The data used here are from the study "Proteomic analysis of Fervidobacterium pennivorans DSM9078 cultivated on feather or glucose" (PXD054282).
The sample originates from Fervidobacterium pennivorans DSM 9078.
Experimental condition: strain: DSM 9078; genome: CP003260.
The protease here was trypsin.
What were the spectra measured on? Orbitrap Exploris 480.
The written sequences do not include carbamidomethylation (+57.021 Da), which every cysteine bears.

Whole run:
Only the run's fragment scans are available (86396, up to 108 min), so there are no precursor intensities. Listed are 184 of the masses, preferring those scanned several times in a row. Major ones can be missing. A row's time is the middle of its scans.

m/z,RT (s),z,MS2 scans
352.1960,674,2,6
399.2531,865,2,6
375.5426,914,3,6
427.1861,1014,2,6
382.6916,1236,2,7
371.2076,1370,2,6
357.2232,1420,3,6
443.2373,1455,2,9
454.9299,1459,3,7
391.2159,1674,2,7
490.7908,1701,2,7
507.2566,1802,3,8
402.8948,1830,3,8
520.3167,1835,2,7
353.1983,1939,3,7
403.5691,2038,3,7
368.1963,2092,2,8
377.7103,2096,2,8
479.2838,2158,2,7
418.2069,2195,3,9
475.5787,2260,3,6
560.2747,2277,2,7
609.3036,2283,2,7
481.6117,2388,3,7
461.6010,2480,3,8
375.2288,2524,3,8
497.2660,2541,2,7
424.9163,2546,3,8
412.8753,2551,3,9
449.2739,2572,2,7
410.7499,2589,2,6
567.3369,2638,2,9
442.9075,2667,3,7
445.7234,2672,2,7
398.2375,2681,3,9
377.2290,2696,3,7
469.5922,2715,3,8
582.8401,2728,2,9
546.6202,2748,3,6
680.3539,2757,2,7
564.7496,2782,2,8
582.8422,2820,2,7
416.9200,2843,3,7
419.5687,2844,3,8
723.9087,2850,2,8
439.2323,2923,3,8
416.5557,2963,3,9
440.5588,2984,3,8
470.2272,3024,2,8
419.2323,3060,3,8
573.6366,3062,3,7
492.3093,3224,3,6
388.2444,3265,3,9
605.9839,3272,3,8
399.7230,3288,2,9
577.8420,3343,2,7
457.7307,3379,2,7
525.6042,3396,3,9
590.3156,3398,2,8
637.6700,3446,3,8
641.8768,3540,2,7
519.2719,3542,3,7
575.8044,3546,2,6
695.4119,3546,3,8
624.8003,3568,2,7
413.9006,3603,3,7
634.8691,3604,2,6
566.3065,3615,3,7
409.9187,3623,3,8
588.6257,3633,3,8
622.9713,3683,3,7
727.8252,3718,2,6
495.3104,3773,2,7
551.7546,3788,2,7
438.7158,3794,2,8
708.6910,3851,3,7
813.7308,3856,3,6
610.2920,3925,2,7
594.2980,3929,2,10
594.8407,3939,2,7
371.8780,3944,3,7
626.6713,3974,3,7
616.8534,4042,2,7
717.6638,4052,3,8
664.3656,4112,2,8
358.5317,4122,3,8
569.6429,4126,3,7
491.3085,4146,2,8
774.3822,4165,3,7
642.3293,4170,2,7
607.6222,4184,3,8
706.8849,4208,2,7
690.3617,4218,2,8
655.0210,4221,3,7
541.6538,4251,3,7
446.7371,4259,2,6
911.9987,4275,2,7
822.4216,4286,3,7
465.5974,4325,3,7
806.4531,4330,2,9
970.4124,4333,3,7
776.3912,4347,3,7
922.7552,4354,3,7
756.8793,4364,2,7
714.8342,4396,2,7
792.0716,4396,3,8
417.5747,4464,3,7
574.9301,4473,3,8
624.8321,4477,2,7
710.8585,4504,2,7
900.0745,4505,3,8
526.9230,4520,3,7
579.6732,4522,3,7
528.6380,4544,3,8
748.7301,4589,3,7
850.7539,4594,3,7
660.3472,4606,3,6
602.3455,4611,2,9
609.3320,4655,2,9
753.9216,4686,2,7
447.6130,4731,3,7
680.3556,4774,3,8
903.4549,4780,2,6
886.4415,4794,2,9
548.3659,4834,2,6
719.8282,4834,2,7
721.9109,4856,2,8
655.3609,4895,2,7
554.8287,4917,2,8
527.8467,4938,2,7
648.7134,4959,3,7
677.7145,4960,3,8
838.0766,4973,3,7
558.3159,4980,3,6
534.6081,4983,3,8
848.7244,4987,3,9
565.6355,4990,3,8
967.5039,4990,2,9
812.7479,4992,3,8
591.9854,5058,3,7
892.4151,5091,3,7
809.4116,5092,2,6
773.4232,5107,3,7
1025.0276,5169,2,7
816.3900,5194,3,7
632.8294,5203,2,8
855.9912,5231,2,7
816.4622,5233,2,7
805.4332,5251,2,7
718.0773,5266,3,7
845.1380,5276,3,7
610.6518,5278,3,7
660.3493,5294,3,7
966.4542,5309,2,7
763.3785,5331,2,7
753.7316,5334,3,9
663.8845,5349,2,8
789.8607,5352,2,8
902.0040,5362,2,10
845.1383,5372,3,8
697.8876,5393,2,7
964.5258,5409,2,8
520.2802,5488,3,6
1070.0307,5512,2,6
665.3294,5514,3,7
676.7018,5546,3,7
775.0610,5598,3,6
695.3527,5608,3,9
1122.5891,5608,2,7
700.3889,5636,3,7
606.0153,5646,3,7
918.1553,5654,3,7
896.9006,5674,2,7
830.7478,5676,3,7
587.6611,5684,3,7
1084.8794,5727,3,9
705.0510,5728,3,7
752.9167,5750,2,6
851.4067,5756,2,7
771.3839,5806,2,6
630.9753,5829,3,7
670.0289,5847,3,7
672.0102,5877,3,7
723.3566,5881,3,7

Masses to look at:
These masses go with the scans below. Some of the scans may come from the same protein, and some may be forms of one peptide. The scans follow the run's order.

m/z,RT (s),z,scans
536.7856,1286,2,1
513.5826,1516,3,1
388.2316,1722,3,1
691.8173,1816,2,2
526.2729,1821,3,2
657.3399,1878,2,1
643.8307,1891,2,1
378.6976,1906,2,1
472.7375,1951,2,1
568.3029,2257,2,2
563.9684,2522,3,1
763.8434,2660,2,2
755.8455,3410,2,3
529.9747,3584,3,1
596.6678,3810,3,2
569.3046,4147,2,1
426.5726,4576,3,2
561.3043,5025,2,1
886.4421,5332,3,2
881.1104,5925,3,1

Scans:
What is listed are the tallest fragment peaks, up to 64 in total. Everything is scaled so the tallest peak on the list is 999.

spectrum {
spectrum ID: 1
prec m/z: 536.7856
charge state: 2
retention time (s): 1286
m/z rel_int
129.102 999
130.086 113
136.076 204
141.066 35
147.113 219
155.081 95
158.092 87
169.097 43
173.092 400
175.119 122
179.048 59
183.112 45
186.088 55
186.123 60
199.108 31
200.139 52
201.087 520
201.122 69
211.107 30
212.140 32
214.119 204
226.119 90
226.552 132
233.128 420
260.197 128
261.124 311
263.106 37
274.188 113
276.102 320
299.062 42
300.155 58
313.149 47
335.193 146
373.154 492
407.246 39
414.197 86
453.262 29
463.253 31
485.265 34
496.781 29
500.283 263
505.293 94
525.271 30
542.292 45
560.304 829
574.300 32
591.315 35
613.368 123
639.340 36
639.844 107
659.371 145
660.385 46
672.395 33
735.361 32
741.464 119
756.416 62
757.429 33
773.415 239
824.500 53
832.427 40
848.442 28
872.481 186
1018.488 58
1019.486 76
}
Best match: AEVNVPQSTK, very strong, 99%
Assigned peaks: y1 +K (147.113); y3 +ST (335.193); y4 +Q (463.253); y5 +P (560.304); y6 +V (659.371); y7 +N (773.415); y8 +V (872.481); b2 +AE (201.087); b3 +V (300.155); b4 +N (414.197); y1-H2O (129.102); y1-NH3 (130.086); y5-H2O (542.292); a2 (173.092); internal-PQS (313.149)

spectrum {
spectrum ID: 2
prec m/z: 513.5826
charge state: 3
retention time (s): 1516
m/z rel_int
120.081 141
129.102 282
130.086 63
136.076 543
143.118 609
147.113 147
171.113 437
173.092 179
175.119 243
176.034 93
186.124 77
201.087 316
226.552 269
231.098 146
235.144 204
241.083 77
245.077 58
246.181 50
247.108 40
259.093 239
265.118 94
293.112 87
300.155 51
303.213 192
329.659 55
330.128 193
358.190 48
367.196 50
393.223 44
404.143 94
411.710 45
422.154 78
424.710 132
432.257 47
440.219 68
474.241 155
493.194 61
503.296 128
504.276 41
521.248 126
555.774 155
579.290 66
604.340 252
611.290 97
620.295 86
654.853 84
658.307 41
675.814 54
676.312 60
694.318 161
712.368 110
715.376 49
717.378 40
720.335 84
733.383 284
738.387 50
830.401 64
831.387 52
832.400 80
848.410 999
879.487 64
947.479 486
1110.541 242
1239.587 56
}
Best match: VAEEYVDETAEKR, very strong, 99%
Assigned peaks: y1 +R (175.119); y2 +K (303.213); y3 +E (432.257); y4 +A (503.296); y5 +T (604.340); y6 +E (733.383); y6++ (367.196); y7 +D (848.410); y7++ (424.710); y8 +V (947.479); y8++ (474.241); y9 +Y (1110.541); y9++ (555.774); y10 +E (1239.587); y10++ (620.295); y12++ +AE (720.335); b2 +VA (171.113); b3 +E (300.155); y6-H2O (715.376); y6-H2O++ (358.190); y7-H2O (830.401); y7-NH3 (831.387); y10-H2O++ (611.290); y11-H2O++ (675.814); a2 (143.118); internal-TA (173.092); internal-AE (201.087); internal-ET (231.098); internal-EE-H2O (241.083); internal-DE (245.077); internal-EE (259.093); internal-EY-CO (265.118); internal-EY (293.112); internal-AEE (330.128); internal-EEY-H2O (404.143); internal-EEY (422.154); internal-AEEY (493.194); imm. Y (136.076); y11-H2O++ isotope (676.312)

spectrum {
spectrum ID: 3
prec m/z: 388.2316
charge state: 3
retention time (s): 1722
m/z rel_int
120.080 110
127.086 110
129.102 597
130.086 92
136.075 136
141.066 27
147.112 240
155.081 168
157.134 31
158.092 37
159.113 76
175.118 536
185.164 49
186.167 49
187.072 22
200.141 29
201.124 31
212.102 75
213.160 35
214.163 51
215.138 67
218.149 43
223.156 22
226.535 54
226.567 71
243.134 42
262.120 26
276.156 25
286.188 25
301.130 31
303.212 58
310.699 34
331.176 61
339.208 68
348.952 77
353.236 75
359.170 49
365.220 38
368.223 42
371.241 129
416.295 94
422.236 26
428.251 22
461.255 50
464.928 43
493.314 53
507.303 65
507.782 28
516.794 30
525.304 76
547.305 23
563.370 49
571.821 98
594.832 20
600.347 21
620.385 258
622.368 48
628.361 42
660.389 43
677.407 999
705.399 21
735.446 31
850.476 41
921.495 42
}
Best match: LKADLEKFAK, very strong, 99%
Assigned peaks: y1 +K (147.112); y2 +A (218.149); y3 +F (365.220); y4 +K (493.314); y5 +E (622.368); y6 +L (735.446); y6++ (368.223); y7 +D (850.476); y8 +A (921.495); y8++ (461.255); y9++ +K (525.304); b4 (428.251); y1-H2O (129.102); y1-NH3 (130.086); y2-H2O (200.141); y2-NH3 (201.124); y9-NH3++ (516.794); imm. F (120.080)

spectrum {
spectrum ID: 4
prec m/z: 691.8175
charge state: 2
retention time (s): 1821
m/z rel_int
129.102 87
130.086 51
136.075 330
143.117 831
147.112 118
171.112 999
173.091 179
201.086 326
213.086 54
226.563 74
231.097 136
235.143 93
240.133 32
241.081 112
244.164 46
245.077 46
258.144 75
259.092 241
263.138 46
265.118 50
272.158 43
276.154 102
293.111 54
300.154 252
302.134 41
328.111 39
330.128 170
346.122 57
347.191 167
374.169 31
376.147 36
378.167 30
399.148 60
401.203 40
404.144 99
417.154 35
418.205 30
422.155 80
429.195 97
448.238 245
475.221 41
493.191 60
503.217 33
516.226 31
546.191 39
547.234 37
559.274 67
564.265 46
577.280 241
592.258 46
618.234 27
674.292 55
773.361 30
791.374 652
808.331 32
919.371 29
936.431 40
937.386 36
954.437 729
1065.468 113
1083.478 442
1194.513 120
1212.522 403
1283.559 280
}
Relative to scan 2, this peptide measures about 156.11 Da lighter. The peaks in common include that scan's b2 and b3. Moved by the same mass: scan 2's y2 to 147.112 (y1 here), y3 to 276.154 (y2 here), y4 to 347.191 (y3 here), y5 to 448.238 (y4 here), y6 to 577.280 (y5 here).
Best match: VAEEYVDETAEK, very strong, 99%
Assigned peaks: y1 +K (147.112); y2 +E (276.154); y3 +A (347.191); y4 +T (448.238); y5 +E (577.280); y7 +VD (791.374); y8 +Y (954.437); y9 +E (1083.478); y10 +E (1212.522); y11 +A (1283.559); b2 +VA (171.112); b3 +E (300.154); b4 +E (429.195); b5 +Y (592.258); y1-H2O (129.102); y1-NH3 (130.086); y2-H2O (258.144); y5-H2O (559.274); y6-H2O (674.292); y7-H2O (773.361); y8-H2O (936.431); y9-H2O (1065.468); y10-H2O (1194.513); a2 (143.117); a3 (272.158); a4 (401.203); a5 (564.265); internal-TA (173.091); internal-AE (201.086); internal-ET-H2O (213.086); internal-ET (231.097); internal-YV-CO (235.143); internal-EE-H2O (241.081); internal-DE (245.077); internal-EE (259.092); internal-YV (263.138); internal-EY-CO (265.118); internal-EY (293.111); internal-ETA (302.134); internal-DET-H2O (328.111); internal-AEE (330.128); internal-DET (346.122); internal-EEY-H2O (404.144); internal-EEY (422.155); internal-AEEY (493.191); imm. Y (136.075)

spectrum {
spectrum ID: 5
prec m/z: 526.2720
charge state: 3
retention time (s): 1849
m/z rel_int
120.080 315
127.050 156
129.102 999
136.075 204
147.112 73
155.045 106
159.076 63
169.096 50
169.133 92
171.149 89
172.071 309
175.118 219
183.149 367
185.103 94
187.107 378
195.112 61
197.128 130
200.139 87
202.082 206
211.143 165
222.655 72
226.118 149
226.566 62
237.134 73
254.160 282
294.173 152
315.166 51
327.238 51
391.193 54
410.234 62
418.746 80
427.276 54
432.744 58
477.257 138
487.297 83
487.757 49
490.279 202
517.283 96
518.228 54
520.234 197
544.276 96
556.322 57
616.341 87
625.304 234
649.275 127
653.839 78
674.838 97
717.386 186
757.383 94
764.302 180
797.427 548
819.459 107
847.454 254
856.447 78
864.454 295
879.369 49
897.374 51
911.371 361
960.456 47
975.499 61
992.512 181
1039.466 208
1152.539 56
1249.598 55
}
Best match: GNVSNIQFTESRPK, very strong, 99%
Assigned peaks: y1 +K (147.112); y4 +SRP (487.297); y5 +E (616.341); y6 +T (717.386); y7 +F (864.454); y8 +Q (992.512); y11++ +SNI (653.839); b2 +GN (172.071); y1-H2O (129.102); y8-H2O++ (487.757); b2-NH3 (155.045); imm. F (120.080)

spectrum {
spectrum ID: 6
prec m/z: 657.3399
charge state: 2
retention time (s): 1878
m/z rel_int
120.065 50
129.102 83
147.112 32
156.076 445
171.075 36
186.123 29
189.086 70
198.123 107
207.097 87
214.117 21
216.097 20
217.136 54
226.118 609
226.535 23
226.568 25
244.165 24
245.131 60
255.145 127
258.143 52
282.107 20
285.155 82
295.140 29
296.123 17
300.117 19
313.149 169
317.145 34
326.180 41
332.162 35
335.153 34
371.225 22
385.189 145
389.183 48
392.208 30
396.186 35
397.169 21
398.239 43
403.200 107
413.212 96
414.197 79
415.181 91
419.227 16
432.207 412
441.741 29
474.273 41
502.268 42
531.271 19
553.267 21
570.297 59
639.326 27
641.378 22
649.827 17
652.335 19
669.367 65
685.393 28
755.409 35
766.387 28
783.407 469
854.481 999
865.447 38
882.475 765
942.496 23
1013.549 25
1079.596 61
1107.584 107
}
Best match: NVRAEVNVPQST, strong, 90%
Assigned peaks: y1 +T (120.065); y2 +S (207.097); y3 +Q (335.153); y4 +P (432.207); y5 +V (531.271); b2 +NV (214.117); b5 +RAE (570.297); b6 +V (669.367); b7 +N (783.407); b7++ (392.208); b8 +V (882.475); b8++ (441.741); b10 +PQ (1107.584); y2-H2O (189.086); y3-H2O (317.145); y4-H2O (414.197); y4-NH3 (415.181); b5-NH3 (553.267); b6-NH3 (652.335); b6-H2O++ (326.180); b7-NH3 (766.387); b8-NH3 (865.447); a2 (186.123); a7 (755.409); a8 (854.481); a10 (1079.596); internal-PQS-H2O (295.140); internal-PQS (313.149)

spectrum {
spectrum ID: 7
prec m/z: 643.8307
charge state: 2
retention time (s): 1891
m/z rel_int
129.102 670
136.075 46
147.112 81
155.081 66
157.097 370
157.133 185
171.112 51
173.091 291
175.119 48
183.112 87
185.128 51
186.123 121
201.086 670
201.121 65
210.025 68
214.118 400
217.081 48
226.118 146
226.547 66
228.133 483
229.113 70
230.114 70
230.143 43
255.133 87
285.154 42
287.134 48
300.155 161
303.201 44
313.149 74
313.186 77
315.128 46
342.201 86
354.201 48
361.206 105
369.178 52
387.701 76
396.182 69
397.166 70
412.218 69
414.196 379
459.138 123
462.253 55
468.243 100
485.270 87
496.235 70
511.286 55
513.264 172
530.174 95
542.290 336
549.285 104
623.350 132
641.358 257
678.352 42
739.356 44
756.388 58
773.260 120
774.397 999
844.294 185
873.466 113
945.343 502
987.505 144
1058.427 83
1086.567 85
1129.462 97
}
Against scan 1, this peptide measures about 214.09 Da heavier. Shared peaks include that scan's b2, b3 and b4. Moved by the same mass: scan 1's y1 to 361.206 (y3 here), y3 to 549.285 (y5 here), y5 to 774.397 (y7 here), y6 to 873.466 (y8 here), y7 to 987.505 (y9 here).
Best match: AEVNVPQSTKVD, very strong, 99%
Assigned peaks: y3 +KVD (361.206); y4 +T (462.253); y5 +S (549.285); y7 +PQ (774.397); y7++ (387.701); y8 +V (873.466); y9 +N (987.505); y10 +V (1086.567); b2 +AE (201.086); b3 +V (300.155); b4 +N (414.196); b5 +V (513.264); y7-H2O (756.388); b4-H2O (396.182); b4-NH3 (397.166); b5-NH3 (496.235); a2 (173.091); a5 (485.270); internal-PQS (313.149); internal-VNV (313.186); internal-VPQS (412.218); internal-PQSTK (542.290); internal-PQSTKV (641.358)

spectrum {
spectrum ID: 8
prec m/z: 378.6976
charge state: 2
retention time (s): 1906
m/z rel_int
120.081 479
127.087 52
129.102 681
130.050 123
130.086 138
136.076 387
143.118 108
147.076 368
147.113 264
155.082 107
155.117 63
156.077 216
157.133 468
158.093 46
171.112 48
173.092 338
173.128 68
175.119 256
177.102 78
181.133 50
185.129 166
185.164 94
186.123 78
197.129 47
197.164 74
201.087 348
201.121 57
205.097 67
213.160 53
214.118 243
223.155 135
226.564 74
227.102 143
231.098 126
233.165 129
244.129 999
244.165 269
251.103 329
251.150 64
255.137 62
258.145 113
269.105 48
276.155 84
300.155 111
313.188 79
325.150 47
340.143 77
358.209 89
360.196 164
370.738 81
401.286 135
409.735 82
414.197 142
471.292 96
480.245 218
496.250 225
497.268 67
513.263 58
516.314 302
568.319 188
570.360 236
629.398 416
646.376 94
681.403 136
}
Relative to scan 1, this peptide measures about 316.18 Da lighter. Recurring here: scan 1's b2, b3 and b4. Moved by the same mass: that scan's y4 to 147.076 (y1 here), y5 to 244.129 (y2 here).
Best match: AEVNVPQ, strong, 95%
Assigned peaks: y1 +Q (147.076); y2 +P (244.129); b2 +AE (201.087); b3 +V (300.155); b4 +N (414.197); b5 +V (513.263); y1-NH3 (130.050); y2-NH3 (227.102); a2 (173.092); internal-VNV (313.188)

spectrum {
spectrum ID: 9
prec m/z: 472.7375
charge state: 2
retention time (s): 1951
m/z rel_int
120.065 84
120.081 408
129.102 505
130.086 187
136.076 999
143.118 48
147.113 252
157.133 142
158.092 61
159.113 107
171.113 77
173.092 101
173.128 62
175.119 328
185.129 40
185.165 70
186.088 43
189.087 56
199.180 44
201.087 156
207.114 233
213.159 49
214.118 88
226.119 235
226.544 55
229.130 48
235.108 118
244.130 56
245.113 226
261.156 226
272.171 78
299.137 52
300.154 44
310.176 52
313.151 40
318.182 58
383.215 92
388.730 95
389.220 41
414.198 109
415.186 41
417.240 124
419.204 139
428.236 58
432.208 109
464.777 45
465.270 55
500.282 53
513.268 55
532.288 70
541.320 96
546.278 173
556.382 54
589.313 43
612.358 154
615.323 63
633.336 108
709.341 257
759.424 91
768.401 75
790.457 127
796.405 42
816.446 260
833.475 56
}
Against scan 1, this peptide measures about 128.10 Da lighter. Shared peaks include that scan's b2, b3 and b4. Shifted by that mass: that scan's y5 to 432.208 (y4 here).
Best match: AEVNVPQST, moderate, 70%
Assigned peaks: y1 +T (120.065); y4 +PQS (432.208); b2 +AE (201.087); b3 +V (300.154); b4 +N (414.198); b5 +V (513.268); y2-H2O (189.087); y4-NH3 (415.186); a2 (173.092)

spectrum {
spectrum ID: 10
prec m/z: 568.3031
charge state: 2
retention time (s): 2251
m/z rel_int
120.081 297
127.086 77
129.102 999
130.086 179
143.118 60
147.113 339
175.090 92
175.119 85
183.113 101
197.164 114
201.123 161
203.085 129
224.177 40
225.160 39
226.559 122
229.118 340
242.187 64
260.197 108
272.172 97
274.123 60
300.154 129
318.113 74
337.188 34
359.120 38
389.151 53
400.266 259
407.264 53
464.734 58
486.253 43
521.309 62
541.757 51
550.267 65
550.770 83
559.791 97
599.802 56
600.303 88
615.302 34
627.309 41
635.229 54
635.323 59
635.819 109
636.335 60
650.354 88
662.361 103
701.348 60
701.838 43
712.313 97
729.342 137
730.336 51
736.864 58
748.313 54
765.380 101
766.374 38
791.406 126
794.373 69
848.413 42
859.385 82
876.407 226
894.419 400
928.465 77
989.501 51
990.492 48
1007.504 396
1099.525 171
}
Best match: KLEDENFLK, very strong, 99%
Assigned peaks: y1 +K (147.113); y2 +L (260.197); y3 +F (407.264); y4 +N (521.309); y5 +E (650.354); y6 +D (765.380); y7 +E (894.419); y8 +L (1007.504); b2 +KL (242.187); b4 +ED (486.253); b5 +E (615.302); b6 +N (729.342); b7 +F (876.407); b8 +L (989.501); y1-H2O (129.102); y1-NH3 (130.086); y8-NH3 (990.492); b2-H2O (224.177); b2-NH3 (225.160); b6-NH3 (712.313); b7-NH3 (859.385); a6 (701.348); a7 (848.413); precursor-NH3++ (559.791); internal-DEN (359.120); imm. F (120.081)

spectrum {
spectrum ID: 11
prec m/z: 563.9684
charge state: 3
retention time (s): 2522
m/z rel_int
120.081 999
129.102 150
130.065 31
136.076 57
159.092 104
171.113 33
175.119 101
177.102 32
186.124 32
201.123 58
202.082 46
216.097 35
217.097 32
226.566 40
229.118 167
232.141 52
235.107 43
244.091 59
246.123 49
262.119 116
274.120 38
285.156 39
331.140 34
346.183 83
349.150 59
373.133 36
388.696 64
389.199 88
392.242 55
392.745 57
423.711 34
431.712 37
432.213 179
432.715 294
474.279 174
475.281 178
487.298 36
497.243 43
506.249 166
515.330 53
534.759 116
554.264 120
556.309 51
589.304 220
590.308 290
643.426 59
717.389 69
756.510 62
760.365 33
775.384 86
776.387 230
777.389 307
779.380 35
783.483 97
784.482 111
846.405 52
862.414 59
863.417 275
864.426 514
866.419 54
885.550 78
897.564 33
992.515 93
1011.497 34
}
Compared with scan 5, this peptide measures about 113.09 Da heavier. Recurring here: that scan's y4, y6 and y8. Shifted by that mass: that scan's b2 to 285.156 (b3 here).
Best match: LGNVSNIQFTESRPK, weak, 50%
Assigned peaks: y4 (487.298); y6 +TE (717.389); y8 +QF (992.515); b2 +LG (171.113); b3 +N (285.156); y1-H2O (129.102); imm. F (120.081)

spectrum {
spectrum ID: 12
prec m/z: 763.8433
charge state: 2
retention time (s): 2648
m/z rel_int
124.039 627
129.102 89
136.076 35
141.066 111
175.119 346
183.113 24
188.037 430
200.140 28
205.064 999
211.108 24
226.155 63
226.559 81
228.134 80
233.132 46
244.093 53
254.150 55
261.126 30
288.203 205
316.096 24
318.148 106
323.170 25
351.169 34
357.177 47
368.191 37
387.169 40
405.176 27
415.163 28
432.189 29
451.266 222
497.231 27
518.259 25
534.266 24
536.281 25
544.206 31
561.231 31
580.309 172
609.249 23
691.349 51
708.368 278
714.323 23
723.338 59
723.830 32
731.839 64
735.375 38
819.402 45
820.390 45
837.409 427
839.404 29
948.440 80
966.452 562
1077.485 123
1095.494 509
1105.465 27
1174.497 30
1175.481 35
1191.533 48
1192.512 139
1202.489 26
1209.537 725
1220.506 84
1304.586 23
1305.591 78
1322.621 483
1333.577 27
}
Best match: GM[Oxidation]LNEEEQEYIR, very strong, 99%
Assigned peaks: y1 +R (175.119); y2 +I (288.203); y3 +Y (451.266); y4 +E (580.309); y5 +Q (708.368); y6 +E (837.409); y7 +E (966.452); y8 +E (1095.494); y9 +N (1209.537); y10 +L (1322.621); b2 +GM[Oxidation] (205.064); b3 +L (318.148); b4 +N (432.189); b5 +E (561.231); y6-H2O (819.402); y6-NH3 (820.390); y7-H2O (948.440); y8-H2O (1077.485); y9-H2O (1191.533); y9-NH3 (1192.512); y10-NH3 (1305.591); b2-CH4SO (141.066); b3-CH4SO (254.150); b4-CH4SO (368.191); b4-NH3 (415.163); b5-NH3 (544.206); b10-CH4SO (1175.481); precursor-CH4SO++ (731.839); internal-LN-CO (200.140); internal-LN (228.134); internal-M[Oxidation]L-CO (233.132); internal-NE (244.093); internal-M[Oxidation]L (261.126); internal-LNE (357.177); imm. Y (136.076)

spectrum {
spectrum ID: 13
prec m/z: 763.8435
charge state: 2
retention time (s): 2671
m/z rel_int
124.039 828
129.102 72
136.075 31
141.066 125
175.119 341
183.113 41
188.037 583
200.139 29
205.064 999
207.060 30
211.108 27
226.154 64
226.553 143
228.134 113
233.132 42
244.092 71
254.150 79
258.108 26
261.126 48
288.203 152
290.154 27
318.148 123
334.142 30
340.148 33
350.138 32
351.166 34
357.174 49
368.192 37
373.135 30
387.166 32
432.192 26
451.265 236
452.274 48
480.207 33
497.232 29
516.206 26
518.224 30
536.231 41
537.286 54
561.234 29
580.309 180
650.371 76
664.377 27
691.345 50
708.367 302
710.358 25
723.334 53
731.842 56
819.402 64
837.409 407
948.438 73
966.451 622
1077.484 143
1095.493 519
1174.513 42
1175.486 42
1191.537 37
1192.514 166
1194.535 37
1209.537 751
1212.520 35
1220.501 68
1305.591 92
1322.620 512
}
Same precursor as scan 12 and at about the same time. Shared peaks include that scan's y3, y4, y5, y6, y7, y8, y9 and y10.
Best match: GM[Oxidation]LNEEEQEYIR, very strong, 99%
Assigned peaks: y1 +R (175.119); y2 +I (288.203); y3 +Y (451.265); y4 +E (580.309); y5 +Q (708.367); y6 +E (837.409); y7 +E (966.451); y8 +E (1095.493); y9 +N (1209.537); y10 +L (1322.620); b2 +GM[Oxidation] (205.064); b3 +L (318.148); b4 +N (432.192); b5 +E (561.234); y5-NH3 (691.345); y6-H2O (819.402); y7-H2O (948.438); y8-H2O (1077.484); y9-H2O (1191.537); y9-NH3 (1192.514); y10-NH3 (1305.591); b2-CH4SO (141.066); b3-CH4SO (254.150); b4-CH4SO (368.192); b5-CH4SO (497.232); b10-CH4SO (1175.486); a3 (290.154); precursor-CH4SO++ (731.842); internal-LN-CO (200.139); internal-LN (228.134); internal-M[Oxidation]L-CO (233.132); internal-NE (244.092); internal-EQ (258.108); internal-M[Oxidation]L (261.126); internal-LNE (357.174); internal-NEE (373.135); imm. Y (136.075)

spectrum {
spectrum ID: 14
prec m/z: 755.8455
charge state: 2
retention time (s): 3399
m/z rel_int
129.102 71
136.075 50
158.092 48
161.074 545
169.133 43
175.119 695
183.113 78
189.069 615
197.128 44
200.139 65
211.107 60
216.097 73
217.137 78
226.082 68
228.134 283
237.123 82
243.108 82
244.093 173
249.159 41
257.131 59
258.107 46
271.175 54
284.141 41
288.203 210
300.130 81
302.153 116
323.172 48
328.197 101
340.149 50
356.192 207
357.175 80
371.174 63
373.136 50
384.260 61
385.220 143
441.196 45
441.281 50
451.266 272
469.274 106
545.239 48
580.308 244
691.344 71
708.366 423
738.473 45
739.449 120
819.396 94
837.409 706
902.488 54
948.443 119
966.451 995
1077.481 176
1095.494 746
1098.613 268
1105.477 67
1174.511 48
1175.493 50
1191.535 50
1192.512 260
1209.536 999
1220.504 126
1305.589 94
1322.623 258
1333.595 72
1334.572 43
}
Relative to scan 12, the neutral mass is about 16.00 Da lighter. The peaks in common include that scan's y3, y4, y5, y6, y7, y8, y9 and y10. Shifted by that mass: scan 12's b2 to 189.069, b3 to 302.153, b5 to 545.239.
Best match: GMLNEEEQEYIR, very strong, 99%
Assigned peaks: y1 +R (175.119); y2 +I (288.203); y3 +Y (451.266); y4 +E (580.308); y5 +Q (708.366); y6 +E (837.409); y7 +E (966.451); y8 +E (1095.494); y9 +N (1209.536); y10 +L (1322.623); b2 +GM (189.069); b3 +L (302.153); b5 +NE (545.239); y1-NH3 (158.092); y2-NH3 (271.175); y5-NH3 (691.344); y6-H2O (819.396); y7-H2O (948.443); y8-H2O (1077.481); y9-H2O (1191.535); y9-NH3 (1192.512); y10-NH3 (1305.589); b3-H2O (284.141); a2 (161.074); internal-LN-CO (200.139); internal-NE-CO (216.097); internal-NE-H2O (226.082); internal-LN (228.134); internal-NE (244.093); internal-EQ (258.107); internal-LNE (357.175); internal-NEE (373.136); imm. Y (136.075)

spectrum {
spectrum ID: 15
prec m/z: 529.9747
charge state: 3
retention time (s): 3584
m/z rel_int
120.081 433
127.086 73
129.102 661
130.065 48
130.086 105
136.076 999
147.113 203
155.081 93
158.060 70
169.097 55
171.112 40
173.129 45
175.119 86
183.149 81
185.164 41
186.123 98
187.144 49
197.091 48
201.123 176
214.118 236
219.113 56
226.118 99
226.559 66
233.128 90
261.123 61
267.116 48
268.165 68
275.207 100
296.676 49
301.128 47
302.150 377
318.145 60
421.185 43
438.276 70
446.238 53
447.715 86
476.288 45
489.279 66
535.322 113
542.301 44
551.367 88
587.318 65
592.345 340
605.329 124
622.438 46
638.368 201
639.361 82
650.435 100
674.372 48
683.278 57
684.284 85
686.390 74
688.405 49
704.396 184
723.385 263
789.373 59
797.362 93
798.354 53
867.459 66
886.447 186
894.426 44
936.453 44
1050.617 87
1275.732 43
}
Best match: VNVPQSTKVDLFIK, moderate, 80%
Assigned peaks: y1 +K (147.113); y9 (1050.617); y11 +PQ (1275.732); y11++ (638.368); b2 +VN (214.118); y1-H2O (129.102); y1-NH3 (130.086); b2-NH3 (197.091); a2 (186.123); imm. F (120.081)

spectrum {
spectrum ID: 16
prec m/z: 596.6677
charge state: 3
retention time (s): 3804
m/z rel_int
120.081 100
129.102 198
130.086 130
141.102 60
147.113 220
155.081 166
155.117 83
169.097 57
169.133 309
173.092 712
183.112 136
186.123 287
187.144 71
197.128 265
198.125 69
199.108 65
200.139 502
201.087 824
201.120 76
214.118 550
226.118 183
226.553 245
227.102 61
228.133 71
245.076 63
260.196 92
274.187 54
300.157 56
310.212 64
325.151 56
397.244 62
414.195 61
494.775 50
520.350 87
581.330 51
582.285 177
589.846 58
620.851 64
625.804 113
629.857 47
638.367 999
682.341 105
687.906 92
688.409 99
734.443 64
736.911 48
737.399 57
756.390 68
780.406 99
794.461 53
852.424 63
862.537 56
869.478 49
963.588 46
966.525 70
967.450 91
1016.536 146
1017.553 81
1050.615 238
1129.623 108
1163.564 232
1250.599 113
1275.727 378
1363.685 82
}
Compared with scan 7, the neutral mass is about 501.33 Da heavier. Recurring here: scan 7's b2, b3 and b4. Moved by the same mass, divided by the ion's charge: that scan's y3 to 862.537 (y7 here), y4 to 963.588 (y8 here), y5 to 1050.615 (y9 here), y7 to 1275.727 (y11 here), y7++ to 638.367 (y11++ here).
Best match: AEVNVPQSTKVDLFIK, very strong, 99%
Assigned peaks: y1 +K (147.113); y2 +I (260.196); y4 +LF (520.350); y6 +VD (734.443); y7 +K (862.537); y8 +T (963.588); y9 +S (1050.615); y10++ +Q (589.846); y11 +P (1275.727); y11++ (638.367); y12++ +V (687.906); y14++ +VN (794.461); b2 +AE (201.087); b3 +V (300.157); b4 +N (414.195); y1-H2O (129.102); y1-NH3 (130.086); y10-NH3++ (581.330); y11-NH3++ (629.857); b14-NH3++ (756.390); a2 (173.092); internal-VP-CO (169.133); internal-VN-CO (186.123); internal-VP (197.128); internal-PQ-CO (198.125); internal-VN (214.118); internal-PQ (226.118); imm. F (120.081); y12++ isotope (688.409)

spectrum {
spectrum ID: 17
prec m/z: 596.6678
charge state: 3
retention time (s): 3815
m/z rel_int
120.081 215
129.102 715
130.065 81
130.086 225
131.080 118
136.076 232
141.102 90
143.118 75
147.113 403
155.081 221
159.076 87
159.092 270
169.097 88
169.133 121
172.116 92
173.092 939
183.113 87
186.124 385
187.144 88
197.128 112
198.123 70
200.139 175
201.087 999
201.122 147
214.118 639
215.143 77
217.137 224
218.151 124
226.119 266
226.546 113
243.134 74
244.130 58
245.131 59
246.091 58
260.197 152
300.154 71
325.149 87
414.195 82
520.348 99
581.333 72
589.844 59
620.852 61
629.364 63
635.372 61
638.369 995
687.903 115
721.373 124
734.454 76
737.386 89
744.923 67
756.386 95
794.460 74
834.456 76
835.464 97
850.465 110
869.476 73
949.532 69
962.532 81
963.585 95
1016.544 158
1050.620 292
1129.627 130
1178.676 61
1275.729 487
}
Same precursor as scan 16 and at about the same time. Recurring here: that scan's y4, y8, y9, y10++, y11, y11++, y12++ and y14++.
Best match: AEVNVPQSTKVDLFIK, very strong, 99%
Assigned peaks: y1 +K (147.113); y2 +I (260.197); y4 +LF (520.348); y5 +D (635.372); y8 +TKV (963.585); y9 +S (1050.620); y10 +Q (1178.676); y10++ (589.844); y11 +P (1275.729); y11++ (638.369); y12++ +V (687.903); y13++ +N (744.923); y14++ +V (794.460); b2 +AE (201.087); b3 +V (300.154); b4 +N (414.195); y1-H2O (129.102); y1-NH3 (130.086); y10-NH3++ (581.333); y11-H2O++ (629.364); y15-NH3++ (850.465); b14-NH3++ (756.386); a2 (173.092); internal-VP-CO (169.133); internal-VN-CO (186.124); internal-VP (197.128); internal-PQ-CO (198.123); internal-VN (214.118); internal-PQ (226.119); imm. F (120.081)

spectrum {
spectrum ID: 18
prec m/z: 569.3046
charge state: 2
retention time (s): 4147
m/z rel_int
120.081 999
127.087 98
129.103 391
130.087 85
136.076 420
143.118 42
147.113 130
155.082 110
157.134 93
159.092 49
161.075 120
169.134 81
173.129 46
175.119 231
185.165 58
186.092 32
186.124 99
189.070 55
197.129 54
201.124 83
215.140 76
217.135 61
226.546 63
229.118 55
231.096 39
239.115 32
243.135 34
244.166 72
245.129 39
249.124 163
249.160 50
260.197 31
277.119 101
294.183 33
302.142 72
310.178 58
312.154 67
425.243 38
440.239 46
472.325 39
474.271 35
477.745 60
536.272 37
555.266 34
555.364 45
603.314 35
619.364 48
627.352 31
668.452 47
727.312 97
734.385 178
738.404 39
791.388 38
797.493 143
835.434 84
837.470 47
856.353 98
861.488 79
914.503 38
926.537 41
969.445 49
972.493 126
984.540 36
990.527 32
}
Best match: FEEIM[Oxidation]ALIR, very strong, 98%
Assigned peaks: y1 +R (175.119); y4 +ALI (472.325); y5 +M[Oxidation] (619.364); y7 +EI (861.488); y8 +E (990.527); b2 +FE (277.119); y5-CH4SO (555.364); y6-CH4SO (668.452); y7-CH4SO (797.493); y8-CH4SO (926.537); a2 (249.124); imm. F (120.081)
Further peaks fit a co-eluting peptide: FPVDLYLEGDDQHR (3+), giving b2 (245.129); y3 (440.239); y4 (555.266); y6 (727.312); y7 (856.353); y8 (969.445)

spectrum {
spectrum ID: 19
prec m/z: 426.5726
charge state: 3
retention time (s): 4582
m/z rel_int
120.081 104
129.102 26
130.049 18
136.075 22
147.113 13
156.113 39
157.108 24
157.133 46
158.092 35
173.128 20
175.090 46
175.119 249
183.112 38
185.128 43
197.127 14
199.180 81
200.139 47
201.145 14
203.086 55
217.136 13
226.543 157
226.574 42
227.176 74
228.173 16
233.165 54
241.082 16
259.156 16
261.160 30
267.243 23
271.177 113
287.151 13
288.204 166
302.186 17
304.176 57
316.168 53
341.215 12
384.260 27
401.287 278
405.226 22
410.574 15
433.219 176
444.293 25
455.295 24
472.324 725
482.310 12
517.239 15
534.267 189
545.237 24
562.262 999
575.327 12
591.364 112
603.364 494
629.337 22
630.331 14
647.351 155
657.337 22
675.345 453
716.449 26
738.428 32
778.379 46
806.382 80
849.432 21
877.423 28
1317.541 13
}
Best match: RFEEIMALIR, very strong, 99%
Assigned peaks: y1 +R (175.119); y2 +I (288.204); y3 +L (401.287); y3++ (201.145); y4 +A (472.324); y5 +M (603.364); y5++ (302.186); y6 +I (716.449); b2 +RF (304.176); b3 +E (433.219); b4 +E (562.262); b5 +I (675.345); b6 +M (806.382); b7 +A (877.423); y1-H2O (157.108); y1-NH3 (158.092); y2-NH3 (271.177); y3-NH3 (384.260); y4-NH3 (455.295); b2-NH3 (287.151); b4-NH3 (545.237); b5-H2O (657.337); a3 (405.226); a4 (534.267); a5 (647.351); a7 (849.432); internal-AL-CO (157.133); internal-MA-CO (175.090); internal-AL (185.128); internal-LI-CO (199.180); internal-MA (203.086); internal-LI (227.176); internal-IMA (316.168); imm. F (120.081)

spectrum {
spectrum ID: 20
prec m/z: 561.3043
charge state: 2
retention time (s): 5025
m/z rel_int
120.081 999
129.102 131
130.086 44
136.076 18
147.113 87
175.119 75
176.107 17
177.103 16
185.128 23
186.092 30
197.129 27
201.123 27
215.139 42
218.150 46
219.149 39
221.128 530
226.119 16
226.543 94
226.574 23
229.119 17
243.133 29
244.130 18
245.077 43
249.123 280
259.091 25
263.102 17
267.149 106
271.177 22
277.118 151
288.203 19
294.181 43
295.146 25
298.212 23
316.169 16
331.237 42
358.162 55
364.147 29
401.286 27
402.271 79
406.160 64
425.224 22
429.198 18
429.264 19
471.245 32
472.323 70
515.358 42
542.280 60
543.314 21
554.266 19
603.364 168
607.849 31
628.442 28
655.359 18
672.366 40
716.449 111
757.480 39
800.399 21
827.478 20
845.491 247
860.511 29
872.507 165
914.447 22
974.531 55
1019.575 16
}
Against scan 18, the neutral mass is about 16.00 Da lighter. Shared peaks include scan 18's b2, y1 and y4. Shifted by that mass: scan 18's y5 to 603.364, y7 to 845.491, y8 to 974.531.
Best match: FEEIMALIR, very strong, 99%
Assigned peaks: y1 +R (175.119); y2 +I (288.203); y3 +L (401.286); y4 +A (472.323); y5 +M (603.364); y6 +I (716.449); y7 +E (845.491); y8 +E (974.531); b2 +FE (277.118); b3 +E (406.160); y2-NH3 (271.177); y7-H2O (827.478); a2 (249.123); internal-AL (185.128); internal-EI-CO (215.139); internal-EI (243.133); internal-EE (259.091); internal-ALI (298.212); internal-IMA (316.169); imm. F (120.081)
Further peaks fit a co-eluting peptide: TFDELIALAK (2+), giving y1 (147.113); y2 (218.150); b3 (364.147); y4 (402.271); y5 (515.358); y6 (628.442); y7 (757.480); y8 (872.507); y9 (1019.575)

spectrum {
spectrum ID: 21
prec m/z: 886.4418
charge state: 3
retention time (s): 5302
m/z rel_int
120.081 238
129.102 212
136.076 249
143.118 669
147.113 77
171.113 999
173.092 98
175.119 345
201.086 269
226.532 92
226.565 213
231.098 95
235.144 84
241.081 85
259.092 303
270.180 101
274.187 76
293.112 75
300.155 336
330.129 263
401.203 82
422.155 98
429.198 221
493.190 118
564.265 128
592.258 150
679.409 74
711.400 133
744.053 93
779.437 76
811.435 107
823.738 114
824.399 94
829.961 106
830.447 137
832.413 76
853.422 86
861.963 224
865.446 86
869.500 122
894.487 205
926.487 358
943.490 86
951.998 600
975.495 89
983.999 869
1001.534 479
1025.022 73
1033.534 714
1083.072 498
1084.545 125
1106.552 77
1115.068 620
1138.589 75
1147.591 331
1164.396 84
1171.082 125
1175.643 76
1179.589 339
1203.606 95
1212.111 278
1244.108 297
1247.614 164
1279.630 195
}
Against scan 2, this peptide measures about 1118.58 Da heavier. The peaks in common include scan 2's b2, b3 and y1. Moved by the same mass, divided by the ion's charge: scan 2's y6++ to 926.487 (y15++ here), y7++ to 983.999 (y16++ here), y8++ to 1033.534 (y17++ here), y9++ to 1115.068 (y18++ here), y10++ to 1179.589 (y19++ here).
Best match: VAEEYVDETAEKRFEEIM[Oxidation]ALIR, very strong, 99%
Assigned peaks: y1 +R (175.119); y11++ (711.400); y13++ +AE (811.435); y14++ +T (861.963); y15++ +E (926.487); y16++ +D (983.999); y17++ +V (1033.534); y18++ +Y (1115.068); y19++ +E (1179.589); y20++ +E (1244.108); y21++ +A (1279.630); y21+++ (853.422); b2 +VA (171.113); b3 +E (300.155); b4 +E (429.198); b5 +Y (592.258); y13-CH4SO++ (779.437); y14-CH4SO++ (829.961); y15-CH4SO++ (894.487); y16-CH4SO++ (951.998); y16-NH3++ (975.495); y17-CH4SO++ (1001.534); y17-NH3++ (1025.022); y18-CH4SO++ (1083.072); y18-NH3++ (1106.552); y19-CH4SO++ (1147.591); y19-NH3++ (1171.082); y20-CH4SO++ (1212.111); a2 (143.118); a4 (401.203); a5 (564.265); internal-TA (173.092); internal-AE (201.086); internal-ET (231.098); internal-EE-H2O (241.081); internal-EE (259.092); internal-EY (293.112); internal-AEE (330.129); internal-EEY (422.155); internal-AEEY (493.190); imm. F (120.081); imm. Y (136.076)

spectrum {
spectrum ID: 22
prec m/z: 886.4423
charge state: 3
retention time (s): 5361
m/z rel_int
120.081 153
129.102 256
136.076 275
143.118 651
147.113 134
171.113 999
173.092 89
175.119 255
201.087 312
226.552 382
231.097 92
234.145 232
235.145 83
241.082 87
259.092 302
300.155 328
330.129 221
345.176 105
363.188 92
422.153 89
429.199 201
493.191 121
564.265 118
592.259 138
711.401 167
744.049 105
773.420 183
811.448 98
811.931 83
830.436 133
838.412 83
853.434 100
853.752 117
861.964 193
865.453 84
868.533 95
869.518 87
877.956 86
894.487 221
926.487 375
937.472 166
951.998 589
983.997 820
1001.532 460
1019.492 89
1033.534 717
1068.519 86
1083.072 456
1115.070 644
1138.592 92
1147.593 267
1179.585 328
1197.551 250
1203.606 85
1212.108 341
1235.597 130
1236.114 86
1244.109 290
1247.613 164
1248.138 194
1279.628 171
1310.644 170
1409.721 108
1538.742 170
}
Same precursor as scan 21. Shared peaks include that scan's y14++, y15++, y16++, y17++, y18++, y19++, y20++ and y21++.
Best match: VAEEYVDETAEKRFEEIM[Oxidation]ALIR, very strong, 99%
Assigned peaks: y1 +R (175.119); y11++ (711.401); y13++ +AE (811.448); y14++ +T (861.964); y15++ +E (926.487); y16++ +D (983.997); y17++ +V (1033.534); y18++ +Y (1115.070); y19++ +E (1179.585); y20++ +E (1244.109); y21++ +A (1279.628); b2 +VA (171.113); b3 +E (300.155); b4 +E (429.199); b5 +Y (592.259); y15-CH4SO++ (894.487); y16-CH4SO++ (951.998); y17-CH4SO++ (1001.532); y18-CH4SO++ (1083.072); y19-CH4SO++ (1147.593); y20-CH4SO++ (1212.108); y20-NH3++ (1235.597); a2 (143.118); a5 (564.265); internal-TA (173.092); internal-AE (201.087); internal-ET (231.097); internal-EE-H2O (241.082); internal-EE (259.092); internal-AEE (330.129); internal-EEY (422.153); internal-AEEY (493.191); imm. F (120.081); imm. Y (136.076)

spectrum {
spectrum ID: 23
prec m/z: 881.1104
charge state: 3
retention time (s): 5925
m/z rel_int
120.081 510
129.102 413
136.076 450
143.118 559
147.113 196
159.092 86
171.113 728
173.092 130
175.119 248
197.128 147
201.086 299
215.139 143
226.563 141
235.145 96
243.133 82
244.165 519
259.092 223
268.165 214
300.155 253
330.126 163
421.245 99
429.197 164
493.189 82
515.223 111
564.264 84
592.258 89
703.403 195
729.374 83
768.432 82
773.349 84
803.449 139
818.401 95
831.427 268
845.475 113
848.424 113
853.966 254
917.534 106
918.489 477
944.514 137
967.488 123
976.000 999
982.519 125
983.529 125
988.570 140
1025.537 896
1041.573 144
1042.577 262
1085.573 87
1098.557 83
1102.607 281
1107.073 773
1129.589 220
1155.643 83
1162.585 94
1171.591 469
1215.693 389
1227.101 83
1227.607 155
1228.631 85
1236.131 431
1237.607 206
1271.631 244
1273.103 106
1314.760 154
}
Relative to scan 21, the neutral mass is about 15.99 Da lighter. Recurring here: that scan's b2, b3, b4, b5 and y1. Shifted by that mass, divided by the ion's charge: scan 21's y11++ to 703.403, y13++ to 803.449, y14++ to 853.966, y15++ to 918.489, y16++ to 976.000.
Best match: VAEEYVDETAEKRFEEIMALIR, very strong, 99%
Assigned peaks: y1 +R (175.119); y11++ (703.403); y13++ +AE (803.449); y14++ +T (853.966); y15++ +E (918.489); y16++ +D (976.000); y17++ +V (1025.537); y18++ +Y (1107.073); y19++ +E (1171.591); y21++ +AE (1271.631); b2 +VA (171.113); b3 +E (300.155); b4 +E (429.197); b5 +Y (592.258); y16-NH3++ (967.488); y18-NH3++ (1098.557); y19-H2O++ (1162.585); y20-H2O++ (1227.101); y20-NH3++ (1227.607); a2 (143.118); a5 (564.264); internal-TA (173.092); internal-AE (201.086); internal-EI-CO (215.139); internal-EI (243.133); internal-EE (259.092); internal-AEEY (493.189); imm. F (120.081); imm. Y (136.076)

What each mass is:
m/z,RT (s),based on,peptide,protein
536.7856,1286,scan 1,AEVNVPQSTK,valS
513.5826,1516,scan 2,VAEEYVDETAEKR,valS
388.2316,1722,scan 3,LKADLEKFAK,valS
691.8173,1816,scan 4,VAEEYVDETAEK,valS
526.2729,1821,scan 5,GNVSNIQFTESRPK,valS
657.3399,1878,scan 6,NVRAEVNVPQST,valS
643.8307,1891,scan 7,AEVNVPQSTKVD,valS
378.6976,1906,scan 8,AEVNVPQ,valS
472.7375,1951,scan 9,AEVNVPQST (uncertain),"valS, if the peptide is right"
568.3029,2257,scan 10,KLEDENFLK,valS
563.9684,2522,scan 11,LGNVSNIQFTESRPK (uncertain),"valS, if the peptide is right"
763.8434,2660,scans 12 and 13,GM[Oxidation]LNEEEQEYIR,valS
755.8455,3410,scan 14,GMLNEEEQEYIR,valS
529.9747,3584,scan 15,VNVPQSTKVDLFIK (uncertain),"valS, if the peptide is right"
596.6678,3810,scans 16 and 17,AEVNVPQSTKVDLFIK,valS
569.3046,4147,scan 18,FEEIM[Oxidation]ALIR,valS
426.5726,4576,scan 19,RFEEIMALIR,valS
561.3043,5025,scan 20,FEEIMALIR,valS
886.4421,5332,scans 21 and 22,VAEEYVDETAEKRFEEIM[Oxidation]ALIR,valS
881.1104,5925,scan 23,VAEEYVDETAEKRFEEIMALIR,valS

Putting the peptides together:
- Scans 1, 2, 3, 4, 5, 6, 7, 8, 10, 12, 13, 14, 16, 17, 18, 19, 20, 21, 22 and 23: 14 peptides of Valine--tRNA ligase (valS, H9UBI1). These scans cover residues 706-727, 731-761, 764-777 and 814-832 of its 867 residues. Scans 9, 11 and 15 may belong here too.